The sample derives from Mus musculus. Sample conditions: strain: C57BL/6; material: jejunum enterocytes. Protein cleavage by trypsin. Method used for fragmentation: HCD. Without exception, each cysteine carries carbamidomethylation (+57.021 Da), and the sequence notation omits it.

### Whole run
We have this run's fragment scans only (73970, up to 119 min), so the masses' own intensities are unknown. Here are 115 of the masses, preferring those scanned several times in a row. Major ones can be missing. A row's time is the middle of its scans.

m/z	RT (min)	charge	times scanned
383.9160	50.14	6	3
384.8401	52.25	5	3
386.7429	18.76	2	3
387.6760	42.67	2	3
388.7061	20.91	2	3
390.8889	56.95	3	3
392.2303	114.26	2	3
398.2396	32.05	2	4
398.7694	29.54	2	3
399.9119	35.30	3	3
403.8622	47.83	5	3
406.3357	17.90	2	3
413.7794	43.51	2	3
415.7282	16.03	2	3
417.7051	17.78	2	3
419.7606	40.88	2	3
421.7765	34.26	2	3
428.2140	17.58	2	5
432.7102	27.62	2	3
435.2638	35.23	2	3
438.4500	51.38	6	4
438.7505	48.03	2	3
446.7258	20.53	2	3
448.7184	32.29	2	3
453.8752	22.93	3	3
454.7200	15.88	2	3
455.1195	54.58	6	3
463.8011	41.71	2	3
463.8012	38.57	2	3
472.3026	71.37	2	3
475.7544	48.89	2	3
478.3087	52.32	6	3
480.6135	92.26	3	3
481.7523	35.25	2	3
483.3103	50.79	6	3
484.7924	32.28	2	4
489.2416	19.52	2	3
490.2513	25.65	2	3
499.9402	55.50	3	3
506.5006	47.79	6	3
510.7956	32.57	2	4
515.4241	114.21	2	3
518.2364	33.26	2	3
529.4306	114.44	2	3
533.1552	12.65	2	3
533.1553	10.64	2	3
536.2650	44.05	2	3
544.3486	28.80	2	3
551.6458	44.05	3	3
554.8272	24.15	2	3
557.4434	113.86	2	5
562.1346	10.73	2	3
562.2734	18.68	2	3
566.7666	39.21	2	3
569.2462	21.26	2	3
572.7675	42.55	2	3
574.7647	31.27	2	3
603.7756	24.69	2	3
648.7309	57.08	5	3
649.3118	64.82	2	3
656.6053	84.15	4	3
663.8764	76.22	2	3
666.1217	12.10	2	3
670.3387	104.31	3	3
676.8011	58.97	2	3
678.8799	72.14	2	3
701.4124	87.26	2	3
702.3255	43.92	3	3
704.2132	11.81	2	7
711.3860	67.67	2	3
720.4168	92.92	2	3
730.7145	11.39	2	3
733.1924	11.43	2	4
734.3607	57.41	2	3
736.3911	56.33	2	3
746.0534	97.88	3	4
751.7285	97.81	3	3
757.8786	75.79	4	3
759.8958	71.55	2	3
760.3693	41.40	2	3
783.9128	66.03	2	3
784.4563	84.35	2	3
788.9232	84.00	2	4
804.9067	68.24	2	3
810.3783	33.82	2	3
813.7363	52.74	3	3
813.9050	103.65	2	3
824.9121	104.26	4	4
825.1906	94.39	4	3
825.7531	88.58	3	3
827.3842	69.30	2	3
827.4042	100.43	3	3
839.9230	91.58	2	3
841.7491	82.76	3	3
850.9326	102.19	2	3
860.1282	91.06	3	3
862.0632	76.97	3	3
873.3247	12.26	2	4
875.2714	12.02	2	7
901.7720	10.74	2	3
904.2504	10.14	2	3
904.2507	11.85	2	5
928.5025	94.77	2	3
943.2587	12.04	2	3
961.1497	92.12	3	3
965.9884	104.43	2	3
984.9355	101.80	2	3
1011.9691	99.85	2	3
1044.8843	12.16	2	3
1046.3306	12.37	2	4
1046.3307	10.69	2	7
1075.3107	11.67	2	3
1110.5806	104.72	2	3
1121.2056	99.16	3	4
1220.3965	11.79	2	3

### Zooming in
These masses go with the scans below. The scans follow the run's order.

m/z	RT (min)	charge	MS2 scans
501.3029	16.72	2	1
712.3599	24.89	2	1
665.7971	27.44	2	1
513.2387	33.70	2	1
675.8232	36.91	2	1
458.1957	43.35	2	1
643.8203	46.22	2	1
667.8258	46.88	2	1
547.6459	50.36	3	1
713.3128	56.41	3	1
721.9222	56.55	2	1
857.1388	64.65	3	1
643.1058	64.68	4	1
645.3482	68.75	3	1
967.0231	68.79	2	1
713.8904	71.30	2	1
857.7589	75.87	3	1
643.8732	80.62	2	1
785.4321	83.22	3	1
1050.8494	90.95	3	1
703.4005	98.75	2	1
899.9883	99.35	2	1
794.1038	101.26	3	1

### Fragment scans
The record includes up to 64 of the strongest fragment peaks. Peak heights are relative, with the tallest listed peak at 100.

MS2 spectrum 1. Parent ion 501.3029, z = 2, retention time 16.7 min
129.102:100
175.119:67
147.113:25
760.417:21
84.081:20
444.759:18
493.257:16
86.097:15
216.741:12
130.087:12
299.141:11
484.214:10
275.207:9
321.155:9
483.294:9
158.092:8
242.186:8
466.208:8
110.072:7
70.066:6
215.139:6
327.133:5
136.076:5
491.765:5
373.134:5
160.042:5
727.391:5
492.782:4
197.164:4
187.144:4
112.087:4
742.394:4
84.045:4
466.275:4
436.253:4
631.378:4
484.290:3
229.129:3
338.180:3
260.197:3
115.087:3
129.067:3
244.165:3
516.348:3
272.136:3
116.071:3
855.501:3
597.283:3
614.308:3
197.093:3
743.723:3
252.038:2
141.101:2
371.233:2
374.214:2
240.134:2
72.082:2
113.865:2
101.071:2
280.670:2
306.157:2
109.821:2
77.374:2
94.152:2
Annotated peaks: 129.102: y1-H2O, 147.113: y1, 760.417: y6, 84.081: immonium K-NH3, 444.759: y7 2+, 86.097: immonium L/I, 130.087: y1-NH3, 275.207: y2, 242.186: b2, 373.134: EDQ internal, 727.391: b6, 492.782: precursor-NH3 2+, 84.045: immonium E-H2O, 436.253: y7-NH3 2+, 631.378: y5, 516.348: y4, 855.501: b7, 597.283: b5-NH3, 614.308: b5, 371.233: b3, 101.071: immonium Q
Call: LKEDQIKK
Conf.: firm, 99%

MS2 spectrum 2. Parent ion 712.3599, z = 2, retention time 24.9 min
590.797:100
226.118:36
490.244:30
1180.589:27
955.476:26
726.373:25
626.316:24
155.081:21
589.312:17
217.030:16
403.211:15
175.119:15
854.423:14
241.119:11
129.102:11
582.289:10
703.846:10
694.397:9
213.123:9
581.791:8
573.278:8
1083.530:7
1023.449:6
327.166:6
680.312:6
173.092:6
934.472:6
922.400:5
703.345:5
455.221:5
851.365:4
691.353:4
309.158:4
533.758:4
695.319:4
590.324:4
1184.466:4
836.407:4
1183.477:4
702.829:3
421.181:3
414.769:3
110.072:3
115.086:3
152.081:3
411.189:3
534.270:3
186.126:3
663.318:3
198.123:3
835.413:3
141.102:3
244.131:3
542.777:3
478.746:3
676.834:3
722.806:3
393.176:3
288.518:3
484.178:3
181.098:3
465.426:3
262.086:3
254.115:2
Annotated peaks: 590.797: y10 2+, 226.118: b3-H2O, 490.244: y4, 1180.589: y10, 955.476: y8, 726.373: y6, 626.316: y11 2+, 155.081: b2-H2O, 589.312: y5, 403.211: y3, 175.119: y1, 854.423: y7, 582.289: y10-NH3 2+, 703.846: precursor-NH3 2+, 581.791: y10-H2O 2+, 1083.530: y9, 327.166: PQT internal, 173.092: b2, 934.472: b9, 455.221: PQTQ internal, 691.353: PQTQHV internal, 309.158: PQT-H2O internal, 533.758: y9-NH3 2+, 110.072: immonium H, 244.131: b3, 676.834: y12 2+
Call: ATAPQTQHVSPMR
Conf.: firm, 99%

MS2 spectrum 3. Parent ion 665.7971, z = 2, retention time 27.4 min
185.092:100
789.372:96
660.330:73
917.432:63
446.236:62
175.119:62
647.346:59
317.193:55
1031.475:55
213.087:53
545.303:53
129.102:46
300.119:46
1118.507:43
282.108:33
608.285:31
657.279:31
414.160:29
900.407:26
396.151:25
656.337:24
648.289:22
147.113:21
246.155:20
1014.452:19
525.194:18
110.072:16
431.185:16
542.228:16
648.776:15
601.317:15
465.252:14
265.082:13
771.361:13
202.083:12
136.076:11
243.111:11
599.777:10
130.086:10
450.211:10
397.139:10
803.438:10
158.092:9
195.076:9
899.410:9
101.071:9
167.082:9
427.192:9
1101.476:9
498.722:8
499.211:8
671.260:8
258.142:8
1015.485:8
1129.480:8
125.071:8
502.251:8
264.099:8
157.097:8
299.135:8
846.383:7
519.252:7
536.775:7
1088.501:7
Annotated peaks: 185.092: a2, 789.372: y7, 660.330: y6, 917.432: y8, 446.236: y4, 175.119: y1, 317.193: y3, 1031.475: y9, 213.087: b2, 545.303: y5, 300.119: b3, 1118.507: y10, 282.108: b3-H2O, 608.285: y11 2+, 657.279: precursor-NH3 2+, 414.160: b4, 900.407: y8-NH3, 396.151: b4-H2O, 246.155: y2, 1014.452: y9-NH3, 525.194: b5-NH3, 771.361: y7-H2O, 202.083: SN internal, 243.111: NQ internal, 450.211: y8-H2O 2+, 397.139: b4-NH3, 158.092: y1-NH3, 195.076: b2-H2O, 101.071: immonium Q, 427.192: PSNQ internal, 1101.476: y10-NH3, 671.260: b6, 299.135: PSN internal
Call: DPSNQEDVEAAR
Conf.: firm, 99%

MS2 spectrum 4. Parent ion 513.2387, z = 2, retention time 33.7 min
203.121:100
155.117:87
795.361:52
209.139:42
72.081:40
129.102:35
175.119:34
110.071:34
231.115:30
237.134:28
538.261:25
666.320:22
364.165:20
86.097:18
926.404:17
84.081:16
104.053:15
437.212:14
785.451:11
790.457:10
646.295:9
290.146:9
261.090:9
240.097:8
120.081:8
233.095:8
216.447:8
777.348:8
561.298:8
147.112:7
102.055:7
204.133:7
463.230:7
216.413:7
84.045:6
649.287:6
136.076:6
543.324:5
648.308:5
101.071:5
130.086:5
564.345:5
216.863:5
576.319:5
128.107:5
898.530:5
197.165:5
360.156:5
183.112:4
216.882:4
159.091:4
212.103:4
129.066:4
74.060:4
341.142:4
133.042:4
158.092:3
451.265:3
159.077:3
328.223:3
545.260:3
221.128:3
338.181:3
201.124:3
Annotated peaks: 203.121: a2, 795.361: y6, 72.081: immonium V, 175.119: y1, 231.115: b2, 538.261: y4, 666.320: y5, 926.404: y7, 104.053: immonium M, 437.212: y3, 290.146: y2, 261.090: ME internal, 120.081: immonium F, 233.095: ME-CO internal, 777.348: y6-H2O, 102.055: immonium E, 84.045: immonium E-H2O, 649.287: y5-NH3, 648.308: y5-H2O, 101.071: immonium Q, 360.156: b3, 74.060: immonium T, 158.092: y1-NH3
Call: VMEQTFDR
Conf.: firm, 99%

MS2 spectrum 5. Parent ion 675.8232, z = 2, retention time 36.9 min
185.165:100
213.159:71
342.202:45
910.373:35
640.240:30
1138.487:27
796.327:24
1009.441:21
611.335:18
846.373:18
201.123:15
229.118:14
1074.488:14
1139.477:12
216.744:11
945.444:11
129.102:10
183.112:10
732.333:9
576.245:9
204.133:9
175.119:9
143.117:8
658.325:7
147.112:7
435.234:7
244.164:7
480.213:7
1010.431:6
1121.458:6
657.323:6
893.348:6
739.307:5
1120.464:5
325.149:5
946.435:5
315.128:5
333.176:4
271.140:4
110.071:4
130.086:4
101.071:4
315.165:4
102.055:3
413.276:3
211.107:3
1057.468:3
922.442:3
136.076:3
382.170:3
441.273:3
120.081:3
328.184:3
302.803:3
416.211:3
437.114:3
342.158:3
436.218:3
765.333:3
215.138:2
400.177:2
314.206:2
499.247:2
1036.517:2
Annotated peaks: 185.165: a2, 213.159: b2, 342.202: b3, 910.373: y8, 640.240: y5, 1138.487: y10, 796.327: y7, 1009.441: y9, 846.373: y8-CH4SO, 201.123: VE-CO internal, 229.118: VE internal, 1074.488: y10-CH4SO, 945.444: y9-CH4SO, 129.102: y1-H2O, 732.333: y7-CH4SO, 576.245: y5-CH4SO, 204.133: y2, 147.112: y1, 480.213: y4, 1121.458: y10-NH3, 893.348: y8-NH3, 739.307: y6, 1120.464: y10-H2O, 333.176: y3, 271.140: VNG internal, 130.086: y1-NH3, 315.165: y3-H2O, 102.055: immonium E, 413.276: a4, 211.107: VE-H2O internal, 441.273: b4, 328.184: VEV internal, 416.211: y4-CH4SO, 437.114: CM(+15.99)E internal, 314.206: a3
Call: IVEVNGVCM(+15.99)EGK
Conf.: firm, 99%

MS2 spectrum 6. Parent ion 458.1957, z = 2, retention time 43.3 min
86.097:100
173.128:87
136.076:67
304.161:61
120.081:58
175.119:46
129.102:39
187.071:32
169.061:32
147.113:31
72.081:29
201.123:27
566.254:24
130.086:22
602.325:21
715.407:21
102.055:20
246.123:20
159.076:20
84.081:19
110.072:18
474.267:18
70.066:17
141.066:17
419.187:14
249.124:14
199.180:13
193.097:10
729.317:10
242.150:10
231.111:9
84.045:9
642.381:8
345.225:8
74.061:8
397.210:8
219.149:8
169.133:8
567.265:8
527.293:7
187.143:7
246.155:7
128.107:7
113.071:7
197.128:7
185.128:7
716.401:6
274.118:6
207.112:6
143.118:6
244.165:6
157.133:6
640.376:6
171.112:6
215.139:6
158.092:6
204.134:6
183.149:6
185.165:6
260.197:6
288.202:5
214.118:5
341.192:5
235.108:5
Annotated peaks: 136.076: immonium Y, 304.161: y2, 120.081: immonium F, 175.119: y1, 187.071: b2, 169.061: b2-H2O, 566.254: y4, 102.055: a1, 159.076: a2, 419.187: y3, 729.317: y5, 84.045: immonium E-H2O, 158.092: y1-NH3
Call: (+42.01)-SGYFDER
Conf.: good, 85%

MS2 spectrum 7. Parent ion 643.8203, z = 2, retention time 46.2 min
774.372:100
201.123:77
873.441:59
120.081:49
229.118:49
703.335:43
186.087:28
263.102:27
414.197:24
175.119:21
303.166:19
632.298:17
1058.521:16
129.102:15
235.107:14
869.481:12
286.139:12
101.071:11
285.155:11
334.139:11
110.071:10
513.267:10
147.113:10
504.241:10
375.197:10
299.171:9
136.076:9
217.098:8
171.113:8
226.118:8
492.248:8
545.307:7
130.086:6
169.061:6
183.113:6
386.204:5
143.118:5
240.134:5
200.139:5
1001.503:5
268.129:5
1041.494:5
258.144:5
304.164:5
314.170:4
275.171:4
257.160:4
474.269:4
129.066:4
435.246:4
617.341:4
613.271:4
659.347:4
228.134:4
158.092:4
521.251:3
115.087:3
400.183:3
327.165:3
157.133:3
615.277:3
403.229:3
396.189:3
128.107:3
Annotated peaks: 774.372: y7, 201.123: a2, 873.441: y8, 229.118: b2, 703.335: y6, 186.087: GQ internal, 414.197: b4, 175.119: y1, 632.298: y5, 1058.521: y10, 286.139: b3, 101.071: immonium Q, 285.155: GQV internal, 513.267: b5, 504.241: y4, 375.197: y3, 299.171: LGQ internal, 171.113: LG internal, 492.248: y9-H2O 2+, 386.204: a4, 143.118: LG-CO internal, 200.139: QV-CO internal, 1001.503: y9, 268.129: b3-H2O, 1041.494: y10-NH3, 258.144: a3, 304.164: y2, 228.134: QV internal, 158.092: y1-NH3, 521.251: y10-NH3 2+, 400.183: AAQE internal, 615.277: y5-NH3, 396.189: b4-H2O
Call: DLGQVAAQEAER
Conf.: firm, 99%

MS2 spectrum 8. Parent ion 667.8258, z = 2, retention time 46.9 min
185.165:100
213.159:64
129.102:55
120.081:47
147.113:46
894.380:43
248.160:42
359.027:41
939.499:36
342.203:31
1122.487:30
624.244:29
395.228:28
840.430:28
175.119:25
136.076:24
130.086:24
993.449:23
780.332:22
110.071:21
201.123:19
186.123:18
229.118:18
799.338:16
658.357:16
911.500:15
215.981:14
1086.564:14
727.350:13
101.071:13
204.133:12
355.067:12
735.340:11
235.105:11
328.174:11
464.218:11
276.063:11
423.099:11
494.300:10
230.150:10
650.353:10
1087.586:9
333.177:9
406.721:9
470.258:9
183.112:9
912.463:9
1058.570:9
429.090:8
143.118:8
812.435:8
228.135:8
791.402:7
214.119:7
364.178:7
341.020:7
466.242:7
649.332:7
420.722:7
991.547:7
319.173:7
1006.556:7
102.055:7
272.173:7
Compared with scan 5, the neutral mass is about 15.99 Da lighter. Shared peaks include that scan's b2, b3, y1, y2 and y3. Moved by the same mass: scan 5's y4 to 464.218, y5 to 624.244, y7 to 780.332, y8 to 894.380, y9 to 993.449.
Annotated peaks: 185.165: a2, 213.159: b2, 129.102: y1-H2O, 147.113: y1, 894.380: y8, 342.203: b3, 1122.487: y10, 624.244: y5, 130.086: y1-NH3, 993.449: y9, 780.332: y7, 186.123: y2-H2O, 204.133: y2, 464.218: y4, 333.177: y3, 102.055: immonium E
Call: IVEVNGVCMEGK
Conf.: firm, 99%

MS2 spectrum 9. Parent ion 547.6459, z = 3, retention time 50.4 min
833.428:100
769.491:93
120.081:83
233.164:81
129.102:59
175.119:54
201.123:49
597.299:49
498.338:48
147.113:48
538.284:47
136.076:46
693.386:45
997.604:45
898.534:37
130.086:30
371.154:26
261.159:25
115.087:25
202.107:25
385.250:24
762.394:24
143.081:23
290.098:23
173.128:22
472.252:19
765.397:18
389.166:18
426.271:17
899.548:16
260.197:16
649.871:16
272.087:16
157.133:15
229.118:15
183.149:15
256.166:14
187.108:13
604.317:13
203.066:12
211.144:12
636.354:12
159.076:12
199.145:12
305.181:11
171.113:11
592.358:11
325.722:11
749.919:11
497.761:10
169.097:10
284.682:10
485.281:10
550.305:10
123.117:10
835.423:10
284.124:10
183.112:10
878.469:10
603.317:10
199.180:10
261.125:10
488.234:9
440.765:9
Annotated peaks: 769.491: y8, 129.102: y1-H2O, 147.113: y1, 693.386: y14 2+, 997.604: y10, 898.534: y9, 130.086: y1-NH3, 115.087: a2, 385.250: y8 2+, 143.081: b2, 290.098: SDS internal, 389.166: SDSV internal, 260.197: y2, 649.871: y13 2+, 272.087: SDS-H2O internal, 256.166: b3, 592.358: y12 2+, 440.765: y9-H2O 2+
Call: AAISDSVVEPAAKAALK
Conf.: firm, 99%

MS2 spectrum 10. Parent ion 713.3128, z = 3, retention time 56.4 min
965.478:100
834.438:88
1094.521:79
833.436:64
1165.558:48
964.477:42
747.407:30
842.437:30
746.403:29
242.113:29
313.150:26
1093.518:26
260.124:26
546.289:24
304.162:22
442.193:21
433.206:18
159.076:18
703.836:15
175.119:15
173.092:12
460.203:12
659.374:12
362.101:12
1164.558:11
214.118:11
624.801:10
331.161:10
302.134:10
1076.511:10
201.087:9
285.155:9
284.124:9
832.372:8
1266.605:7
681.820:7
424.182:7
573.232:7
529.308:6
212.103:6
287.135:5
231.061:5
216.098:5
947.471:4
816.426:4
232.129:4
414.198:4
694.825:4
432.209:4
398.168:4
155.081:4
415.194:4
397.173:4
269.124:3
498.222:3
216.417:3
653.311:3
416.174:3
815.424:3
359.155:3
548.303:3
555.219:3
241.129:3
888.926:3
Annotated peaks: 842.437: y7, 304.162: y2, 175.119: y1, 362.101: b3, 832.372: y14 2+, 529.308: y4, 287.135: y2-NH3, 231.061: b2
Call: DDMIFEDCGNVPSEPKER
Conf.: good, 90%
Likely co-fragmented peptide: TGTAEMSSILEER (2+), giving 159.076: b2, 260.124: b3, 331.161: b4, 433.206: y3, 460.203: b5, 546.289: y4, 659.374: y5, 746.403: y6, 833.436: y7, 964.477: y8, 1093.518: y9, 1164.558: y10

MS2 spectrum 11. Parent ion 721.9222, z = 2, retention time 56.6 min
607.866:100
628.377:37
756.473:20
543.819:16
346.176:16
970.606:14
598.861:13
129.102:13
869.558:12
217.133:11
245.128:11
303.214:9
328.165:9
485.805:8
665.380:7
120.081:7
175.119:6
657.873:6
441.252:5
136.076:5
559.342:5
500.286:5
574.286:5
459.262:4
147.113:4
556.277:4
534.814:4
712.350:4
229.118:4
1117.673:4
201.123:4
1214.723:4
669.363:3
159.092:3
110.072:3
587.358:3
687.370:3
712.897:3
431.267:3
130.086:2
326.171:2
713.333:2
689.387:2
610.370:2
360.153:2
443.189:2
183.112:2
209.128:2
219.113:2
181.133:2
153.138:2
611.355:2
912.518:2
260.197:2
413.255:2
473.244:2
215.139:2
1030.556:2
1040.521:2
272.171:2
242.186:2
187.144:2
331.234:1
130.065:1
Annotated peaks: 607.866: y10 2+, 628.377: y5, 756.473: y6, 346.176: PFT internal, 970.606: y8, 598.861: y10-H2O 2+, 129.102: y1-H2O, 869.558: y7, 217.133: PF-CO internal, 245.128: PF internal, 303.214: y2, 328.165: PFT-H2O internal, 485.805: y8 2+, 665.380: y11 2+, 120.081: immonium F, 559.342: y9 2+, 574.286: b5, 459.262: PFTI internal, 147.113: y1, 556.277: b5-H2O, 229.118: b2, 1117.673: y9, 201.123: a2, 1214.723: y10, 669.363: b6-H2O, 587.358: PFTIK internal, 687.370: b6, 130.086: y1-NH3, 326.171: b3, 610.370: y5-H2O, 360.153: DPF internal, 611.355: y5-NH3, 912.518: b8, 473.244: b4, 215.139: TI internal, 242.186: IK internal, 187.144: TI-CO internal
Call: LDPFTIKPLDRK
Conf.: firm, 99%

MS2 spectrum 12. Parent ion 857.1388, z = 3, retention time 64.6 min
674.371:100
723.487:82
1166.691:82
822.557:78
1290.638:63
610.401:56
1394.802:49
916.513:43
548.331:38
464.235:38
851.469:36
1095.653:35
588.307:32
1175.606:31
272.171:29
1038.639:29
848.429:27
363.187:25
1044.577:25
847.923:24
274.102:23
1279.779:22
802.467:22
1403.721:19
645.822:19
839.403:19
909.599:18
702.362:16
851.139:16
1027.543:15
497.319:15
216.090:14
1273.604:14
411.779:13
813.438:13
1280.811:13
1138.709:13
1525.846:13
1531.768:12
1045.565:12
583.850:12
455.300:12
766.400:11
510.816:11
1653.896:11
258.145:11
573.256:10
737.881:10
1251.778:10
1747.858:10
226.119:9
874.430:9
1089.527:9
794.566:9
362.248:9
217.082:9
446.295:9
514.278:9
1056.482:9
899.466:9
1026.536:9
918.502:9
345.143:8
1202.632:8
Annotated peaks: 674.371: y6, 723.487: b6, 1166.691: b11, 822.557: b7, 1290.638: y11, 610.401: b5, 1394.802: b13, 916.513: y8, 548.331: b10 2+, 464.235: y4, 851.469: precursor-NH3 3+, 1095.653: b10, 588.307: y10 2+, 1175.606: y10, 1038.639: b9, 363.187: y3, 1044.577: y9, 274.102: SEG internal, 1279.779: b12, 802.467: y7, 1403.721: y12, 645.822: y11 2+, 909.599: b8, 702.362: y12 2+, 851.139: precursor-H2O 3+, 1027.543: y9-NH3, 497.319: b4, 1273.604: y11-NH3, 411.779: b7 2+, 1525.846: b14, 1531.768: y14, 583.850: b11 2+, 455.300: b8 2+, 766.400: y14 2+, 510.816: b9-H2O 2+, 1653.896: b15, 258.145: y2-H2O, 737.881: y13 2+, 1251.778: a12, 1747.858: y16, 874.430: y16 2+, 794.566: a7, 362.248: b6 2+, 217.082: SE internal, 446.295: b8-H2O 2+, 514.278: y9-NH3 2+, 345.143: SEGA internal
Call: RLNIIIVSEGAIDMQNKPITSEK
Conf.: firm, 99%

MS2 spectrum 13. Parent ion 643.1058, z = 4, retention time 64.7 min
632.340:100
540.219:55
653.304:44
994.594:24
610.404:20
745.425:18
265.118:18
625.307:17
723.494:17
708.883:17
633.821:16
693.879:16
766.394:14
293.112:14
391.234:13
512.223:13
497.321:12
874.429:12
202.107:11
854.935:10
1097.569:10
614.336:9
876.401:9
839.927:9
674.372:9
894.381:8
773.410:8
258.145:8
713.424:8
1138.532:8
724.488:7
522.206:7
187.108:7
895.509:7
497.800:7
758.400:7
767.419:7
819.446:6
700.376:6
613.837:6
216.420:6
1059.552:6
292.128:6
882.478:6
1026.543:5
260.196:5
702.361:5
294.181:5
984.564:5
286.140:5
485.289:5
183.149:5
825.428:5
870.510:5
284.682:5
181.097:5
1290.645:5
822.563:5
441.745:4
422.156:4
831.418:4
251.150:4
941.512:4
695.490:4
The same neutral mass as scan 12, in a different charge state and at about the same time. Recurring here: scan 12's b5, b6, b7, y6, y11, y12 2+, y14 2+ and y16 2+.
Annotated peaks: 610.404: b5, 723.494: b6, 766.394: y14 2+, 497.321: b4, 874.429: y16 2+, 674.372: y6, 258.145: y2-H2O, 767.419: y21 3+, 1026.543: y9-H2O, 702.361: y12 2+, 1290.645: y11, 822.563: b7, 695.490: a6
Call: RLNIIIVSEGAIDMQNKPITSEK
Conf.: good, 90%

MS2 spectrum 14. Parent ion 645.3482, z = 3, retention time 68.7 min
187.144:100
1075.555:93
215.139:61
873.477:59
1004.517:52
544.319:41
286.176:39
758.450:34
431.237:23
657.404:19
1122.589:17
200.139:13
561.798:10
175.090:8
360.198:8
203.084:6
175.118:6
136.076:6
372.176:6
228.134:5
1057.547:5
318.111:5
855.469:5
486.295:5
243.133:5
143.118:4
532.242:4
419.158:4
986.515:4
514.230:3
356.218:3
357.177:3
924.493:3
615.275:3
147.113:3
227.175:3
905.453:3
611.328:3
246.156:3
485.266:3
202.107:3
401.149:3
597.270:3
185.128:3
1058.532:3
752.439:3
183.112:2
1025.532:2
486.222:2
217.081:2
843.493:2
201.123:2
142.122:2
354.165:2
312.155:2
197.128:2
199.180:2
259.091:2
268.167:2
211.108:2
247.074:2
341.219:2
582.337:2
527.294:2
Annotated peaks: 1122.589: y11, 200.139: a2, 561.798: y11 2+, 228.134: b2, 357.177: b3, 924.493: y9, 147.113: y1, 611.328: y12 2+, 752.439: y7, 1025.532: y10, 486.222: b4, 201.123: y2-NH3, 211.108: b2-NH3, 582.337: y5
Call: NLEELLVPTGDGIHQVAK via the M+1 peak
Conf.: good, 90%

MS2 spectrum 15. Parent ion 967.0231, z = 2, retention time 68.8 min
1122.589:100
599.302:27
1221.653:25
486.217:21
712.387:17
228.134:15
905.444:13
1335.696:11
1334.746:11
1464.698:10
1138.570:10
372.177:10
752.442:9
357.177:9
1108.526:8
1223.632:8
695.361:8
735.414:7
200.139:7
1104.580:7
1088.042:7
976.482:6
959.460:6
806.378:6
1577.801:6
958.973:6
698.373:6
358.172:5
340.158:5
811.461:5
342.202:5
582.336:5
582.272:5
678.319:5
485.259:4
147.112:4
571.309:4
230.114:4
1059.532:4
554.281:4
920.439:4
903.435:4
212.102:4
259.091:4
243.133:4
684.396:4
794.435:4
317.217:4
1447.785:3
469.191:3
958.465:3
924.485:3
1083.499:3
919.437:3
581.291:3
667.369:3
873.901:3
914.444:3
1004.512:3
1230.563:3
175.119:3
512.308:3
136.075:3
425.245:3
Annotated peaks: 1122.589: y11, 599.302: b5, 1221.653: y12, 486.217: b4, 712.387: b6, 228.134: b2, 1334.746: y13, 372.177: LEE internal, 752.442: y7, 357.177: b3, 695.361: b6-NH3, 735.414: y7-NH3, 200.139: a2, 1104.580: y11-H2O, 811.461: b7, 582.336: y5, 582.272: b5-NH3, 485.259: LEEL internal, 147.112: y1, 571.309: a5, 259.091: EE internal, 243.133: LE internal, 684.396: a6, 794.435: b7-NH3, 317.217: y3, 469.191: b4-NH3, 924.485: y9, 581.291: b5-H2O
Call: NLEELLVPTGDGIHQVAK
Conf.: firm, 99%

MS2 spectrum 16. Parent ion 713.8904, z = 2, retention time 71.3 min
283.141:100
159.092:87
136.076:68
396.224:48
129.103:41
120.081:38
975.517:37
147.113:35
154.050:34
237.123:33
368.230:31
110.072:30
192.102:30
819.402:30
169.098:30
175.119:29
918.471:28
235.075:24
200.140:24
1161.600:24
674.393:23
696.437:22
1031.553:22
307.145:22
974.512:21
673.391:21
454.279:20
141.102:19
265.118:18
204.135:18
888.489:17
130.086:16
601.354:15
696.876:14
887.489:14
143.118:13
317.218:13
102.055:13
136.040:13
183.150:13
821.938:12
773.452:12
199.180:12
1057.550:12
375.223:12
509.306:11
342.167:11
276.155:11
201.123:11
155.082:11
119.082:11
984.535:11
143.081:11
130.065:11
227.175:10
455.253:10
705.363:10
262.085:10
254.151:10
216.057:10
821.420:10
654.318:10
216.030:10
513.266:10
Annotated peaks: 283.141: b3, 396.224: b4, 129.103: y1-H2O, 147.113: y1, 368.230: a4, 819.402: y7, 169.098: b2, 918.471: y8, 1031.553: y9, 307.145: y2, 141.102: a2, 130.086: y1-NH3, 102.055: immonium E, 509.306: b5
Call: (+26.02)-AANILVGENLVCK
Conf.: good, 90%

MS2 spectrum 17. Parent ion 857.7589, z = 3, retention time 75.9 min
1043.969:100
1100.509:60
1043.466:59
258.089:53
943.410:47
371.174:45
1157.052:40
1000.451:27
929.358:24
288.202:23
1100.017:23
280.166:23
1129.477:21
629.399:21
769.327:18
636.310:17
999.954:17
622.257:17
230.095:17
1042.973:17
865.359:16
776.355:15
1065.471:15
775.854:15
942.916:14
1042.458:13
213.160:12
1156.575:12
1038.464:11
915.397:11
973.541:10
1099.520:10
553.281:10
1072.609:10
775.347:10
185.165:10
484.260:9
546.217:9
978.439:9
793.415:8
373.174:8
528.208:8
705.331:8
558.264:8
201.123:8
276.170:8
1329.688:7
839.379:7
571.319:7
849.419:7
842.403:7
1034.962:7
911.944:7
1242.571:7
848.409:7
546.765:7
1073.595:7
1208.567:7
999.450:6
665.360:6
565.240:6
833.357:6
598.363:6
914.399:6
Annotated peaks: 929.358: y8, 1129.477: y10, 769.327: y7, 622.257: y6, 865.359: y8-CH4SO, 1042.458: y9, 213.160: b2, 973.541: b9, 1072.609: b10, 185.165: a2, 705.331: y7-CH4SO, 558.264: y6-CH4SO, 1329.688: b12, 1242.571: y11, 665.360: b12 2+, 565.240: y5
Call: VLFKPGTTEVQELSLCFGGM(+15.99)ADR
Conf.: good, 90%

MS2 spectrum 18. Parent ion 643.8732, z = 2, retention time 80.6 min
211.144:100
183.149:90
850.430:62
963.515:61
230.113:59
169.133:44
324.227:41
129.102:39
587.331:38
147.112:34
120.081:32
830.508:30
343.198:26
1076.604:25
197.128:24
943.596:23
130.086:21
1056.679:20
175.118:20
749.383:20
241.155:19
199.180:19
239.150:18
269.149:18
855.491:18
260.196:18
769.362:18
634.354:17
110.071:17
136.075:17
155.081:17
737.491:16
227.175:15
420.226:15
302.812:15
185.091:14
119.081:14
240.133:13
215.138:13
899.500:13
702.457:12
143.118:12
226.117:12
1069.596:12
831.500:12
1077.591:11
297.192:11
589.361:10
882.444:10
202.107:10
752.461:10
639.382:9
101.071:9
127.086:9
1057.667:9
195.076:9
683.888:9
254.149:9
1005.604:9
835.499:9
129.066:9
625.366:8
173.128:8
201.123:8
Annotated peaks: 211.144: b2, 183.149: a2, 850.430: y7, 963.515: y8, 324.227: b3, 129.102: y1-H2O, 587.331: y10 2+, 147.112: y1, 1076.604: y9, 130.086: y1-NH3, 749.383: y6, 260.196: y2, 634.354: y5, 420.226: y3
Call: LPLLTDTLCLK
Conf.: firm, 99%
Likely co-fragmented peptide: TQLIQLSTLLR (2+), giving 175.118: y1, 230.113: b2, 343.198: b3, 589.361: y5, 830.508: y7, 943.596: y8, 1056.679: y9

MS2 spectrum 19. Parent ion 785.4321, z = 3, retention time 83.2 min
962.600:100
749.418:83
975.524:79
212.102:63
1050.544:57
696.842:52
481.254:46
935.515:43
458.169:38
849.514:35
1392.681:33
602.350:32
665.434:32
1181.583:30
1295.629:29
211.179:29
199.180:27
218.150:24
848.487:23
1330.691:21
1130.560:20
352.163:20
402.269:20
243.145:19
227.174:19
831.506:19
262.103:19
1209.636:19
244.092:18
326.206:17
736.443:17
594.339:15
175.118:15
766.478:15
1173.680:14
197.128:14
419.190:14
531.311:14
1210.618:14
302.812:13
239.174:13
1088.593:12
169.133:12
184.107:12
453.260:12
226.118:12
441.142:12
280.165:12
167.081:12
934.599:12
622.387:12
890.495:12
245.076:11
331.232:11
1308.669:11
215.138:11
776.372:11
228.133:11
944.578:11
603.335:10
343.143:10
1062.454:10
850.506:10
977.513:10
Annotated peaks: 962.600: b9, 749.418: y7, 212.102: PN internal, 1050.544: y10, 696.842: y13 2+, 935.515: y9, 458.169: PNMD internal, 849.514: b8, 1392.681: y13, 602.350: y6, 665.434: b6, 1181.583: y11, 1295.629: y12, 199.180: a2, 218.150: y2, 848.487: y8, 402.269: y4, 243.145: NK internal, 227.174: b2, 831.506: b8-H2O, 197.128: PV internal, 419.190: FAEA internal, 531.311: y5, 169.133: PV-CO internal, 184.107: PN-CO internal, 934.599: a9, 331.232: y3, 228.133: LN internal, 944.578: b9-H2O, 343.143: PNM internal
Call: ILNKPVPSLPNMDSVFAEAIAK
Conf.: firm, 99%

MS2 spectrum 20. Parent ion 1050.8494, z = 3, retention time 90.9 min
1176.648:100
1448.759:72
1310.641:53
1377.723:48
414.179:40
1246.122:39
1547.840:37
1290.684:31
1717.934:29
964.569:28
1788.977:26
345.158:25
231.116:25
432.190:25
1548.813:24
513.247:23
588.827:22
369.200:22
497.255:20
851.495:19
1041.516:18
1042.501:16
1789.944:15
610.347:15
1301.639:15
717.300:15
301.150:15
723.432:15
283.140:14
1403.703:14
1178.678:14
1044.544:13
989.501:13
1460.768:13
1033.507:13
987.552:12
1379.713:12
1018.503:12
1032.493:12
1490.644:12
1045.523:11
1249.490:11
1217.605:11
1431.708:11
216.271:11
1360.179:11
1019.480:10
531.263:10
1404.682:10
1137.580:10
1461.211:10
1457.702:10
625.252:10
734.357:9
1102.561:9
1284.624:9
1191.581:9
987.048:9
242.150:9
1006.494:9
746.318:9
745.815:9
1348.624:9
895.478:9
Annotated peaks: 1176.648: y10, 1448.759: y13, 1310.641: y25 2+, 1377.723: y12, 414.179: b4-H2O, 1246.122: y24 2+, 1547.840: y14, 1290.684: y11, 1717.934: y16, 964.569: y8, 1788.977: y17, 345.158: b3, 231.116: b2, 432.190: b4, 513.247: b5-H2O, 588.827: y10 2+, 369.200: y3, 497.255: y4, 851.495: y7, 610.347: y5, 1301.639: y25-H2O 2+, 301.150: VNS internal, 723.432: y6, 283.140: VNS-H2O internal, 1403.703: y27 2+, 1044.544: y20 2+, 987.552: y19 2+ isotope, 1490.644: b15, 1249.490: b12, 1217.605: y23 2+, 1431.708: y13-NH3, 1360.179: y26 2+, 531.263: b5, 1137.580: y22 2+, 987.048: y19 2+, 242.150: LQ internal
Call: MVNSVEGCADDALAGLVASNPDLQLLQGHR
Conf.: firm, 99%

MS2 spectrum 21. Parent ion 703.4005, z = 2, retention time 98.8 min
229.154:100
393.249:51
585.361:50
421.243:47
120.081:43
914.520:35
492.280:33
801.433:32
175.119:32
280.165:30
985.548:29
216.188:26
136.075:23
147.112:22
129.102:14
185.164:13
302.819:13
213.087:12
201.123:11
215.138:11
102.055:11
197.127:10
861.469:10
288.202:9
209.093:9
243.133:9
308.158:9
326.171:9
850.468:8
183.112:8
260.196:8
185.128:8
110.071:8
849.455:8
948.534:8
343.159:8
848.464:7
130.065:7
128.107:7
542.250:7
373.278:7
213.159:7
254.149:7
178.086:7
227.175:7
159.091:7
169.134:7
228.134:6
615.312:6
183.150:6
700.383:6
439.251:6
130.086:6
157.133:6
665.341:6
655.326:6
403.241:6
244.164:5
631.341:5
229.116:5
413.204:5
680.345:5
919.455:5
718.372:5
Annotated peaks: 393.249: a4, 585.361: y5, 421.243: b4, 914.520: y8, 492.280: b5, 801.433: y7, 280.165: a3, 985.548: y9, 147.112: y1, 129.102: y1-H2O, 209.093: b2, 308.158: b3, 326.171: PDI internal, 260.196: y2, 373.278: y3, 700.383: y6, 439.251: PDII internal, 130.086: y1-NH3, 403.241: b4-H2O
Call: (-17.03)-QPVLAITDPDIIK
Conf.: firm, 99%

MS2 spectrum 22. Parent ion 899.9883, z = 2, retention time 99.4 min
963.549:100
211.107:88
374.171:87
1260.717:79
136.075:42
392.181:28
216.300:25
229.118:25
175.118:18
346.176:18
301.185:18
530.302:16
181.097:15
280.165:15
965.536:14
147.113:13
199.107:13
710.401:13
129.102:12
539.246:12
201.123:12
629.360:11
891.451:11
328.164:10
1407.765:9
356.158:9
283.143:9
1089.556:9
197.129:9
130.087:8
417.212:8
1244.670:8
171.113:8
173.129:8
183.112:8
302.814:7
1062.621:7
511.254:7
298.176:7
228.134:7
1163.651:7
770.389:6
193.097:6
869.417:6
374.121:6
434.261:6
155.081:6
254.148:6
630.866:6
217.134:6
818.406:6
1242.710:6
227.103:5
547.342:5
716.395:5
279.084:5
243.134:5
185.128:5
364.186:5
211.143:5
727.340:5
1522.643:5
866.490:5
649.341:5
Annotated peaks: 963.549: y9, 211.107: b2-H2O, 374.171: b3-H2O, 1260.717: y12, 136.075: immonium Y, 392.181: b3, 229.118: b2, 346.176: FPT internal, 181.097: PT-H2O internal, 280.165: PTV-H2O internal, 147.113: y1, 199.107: PT internal, 710.401: y6, 129.102: y1-H2O, 539.246: b4, 201.123: a2, 629.360: PGVYIV internal, 328.164: FPT-H2O internal, 1407.765: y13, 1089.556: b10, 197.129: VP internal, 130.087: y1-NH3, 417.212: PGVY internal, 171.113: PT-CO internal, 1062.621: y10, 511.254: a4, 298.176: PTV internal, 1163.651: y11, 434.261: y4, 155.081: PG internal, 254.148: VPG internal, 630.866: y12 2+, 818.406: b7-H2O, 1242.710: y12-H2O, 547.342: y5, 364.186: a3, 866.490: y8
Call: (+42.01)-VSYFPTVPGVYIVSTK
Conf.: good, 85%

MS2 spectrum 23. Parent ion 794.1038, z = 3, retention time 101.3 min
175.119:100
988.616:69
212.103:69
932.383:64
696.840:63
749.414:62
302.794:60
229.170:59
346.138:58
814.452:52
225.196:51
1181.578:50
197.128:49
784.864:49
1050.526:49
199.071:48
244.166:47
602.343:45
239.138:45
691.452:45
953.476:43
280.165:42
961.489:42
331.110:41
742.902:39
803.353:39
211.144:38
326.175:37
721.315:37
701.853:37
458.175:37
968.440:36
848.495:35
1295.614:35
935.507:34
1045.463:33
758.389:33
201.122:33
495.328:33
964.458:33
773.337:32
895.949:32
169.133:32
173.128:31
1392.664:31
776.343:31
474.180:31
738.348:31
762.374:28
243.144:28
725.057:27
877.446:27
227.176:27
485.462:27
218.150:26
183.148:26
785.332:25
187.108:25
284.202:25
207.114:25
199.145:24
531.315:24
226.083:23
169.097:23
Annotated peaks: 988.616: b9, 696.840: y13 2+, 749.414: y7, 225.196: a2, 1181.578: y11, 1050.526: y10, 602.343: y6, 691.452: b6, 848.495: y8, 1295.614: y12, 935.507: y9, 758.389: b14-NH3 2+, 201.122: y2-NH3, 495.328: b4, 1392.664: y13, 218.150: y2, 531.315: y5
Call: (+26.02)-ILNKPVPSLPNMDSVFAEAIAK
Conf.: tentative, 40%

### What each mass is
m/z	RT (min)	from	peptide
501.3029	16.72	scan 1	LKEDQIKK
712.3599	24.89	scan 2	ATAPQTQHVSPMR
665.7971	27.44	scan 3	DPSNQEDVEAAR
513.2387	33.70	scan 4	VMEQTFDR
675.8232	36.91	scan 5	IVEVNGVCM(+15.99)EGK
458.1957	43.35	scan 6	(+42.01)-SGYFDER
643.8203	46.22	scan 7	DLGQVAAQEAER
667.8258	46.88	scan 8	IVEVNGVCMEGK
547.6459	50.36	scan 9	AAISDSVVEPAAKAALK
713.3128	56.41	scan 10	DDMIFEDCGNVPSEPKER
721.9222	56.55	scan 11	LDPFTIKPLDRK
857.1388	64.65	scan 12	RLNIIIVSEGAIDMQNKPITSEK
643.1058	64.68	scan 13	RLNIIIVSEGAIDMQNKPITSEK
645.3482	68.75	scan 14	NLEELLVPTGDGIHQVAK via the M+1 peak
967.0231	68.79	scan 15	NLEELLVPTGDGIHQVAK
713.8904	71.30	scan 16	(+26.02)-AANILVGENLVCK
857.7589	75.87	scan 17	VLFKPGTTEVQELSLCFGGM(+15.99)ADR
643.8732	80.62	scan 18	LPLLTDTLCLK
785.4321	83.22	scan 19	ILNKPVPSLPNMDSVFAEAIAK
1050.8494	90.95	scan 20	MVNSVEGCADDALAGLVASNPDLQLLQGHR
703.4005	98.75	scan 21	(-17.03)-QPVLAITDPDIIK
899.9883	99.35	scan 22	(+42.01)-VSYFPTVPGVYIVSTK
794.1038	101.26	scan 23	(+26.02)-ILNKPVPSLPNMDSVFAEAIAK (only a guess)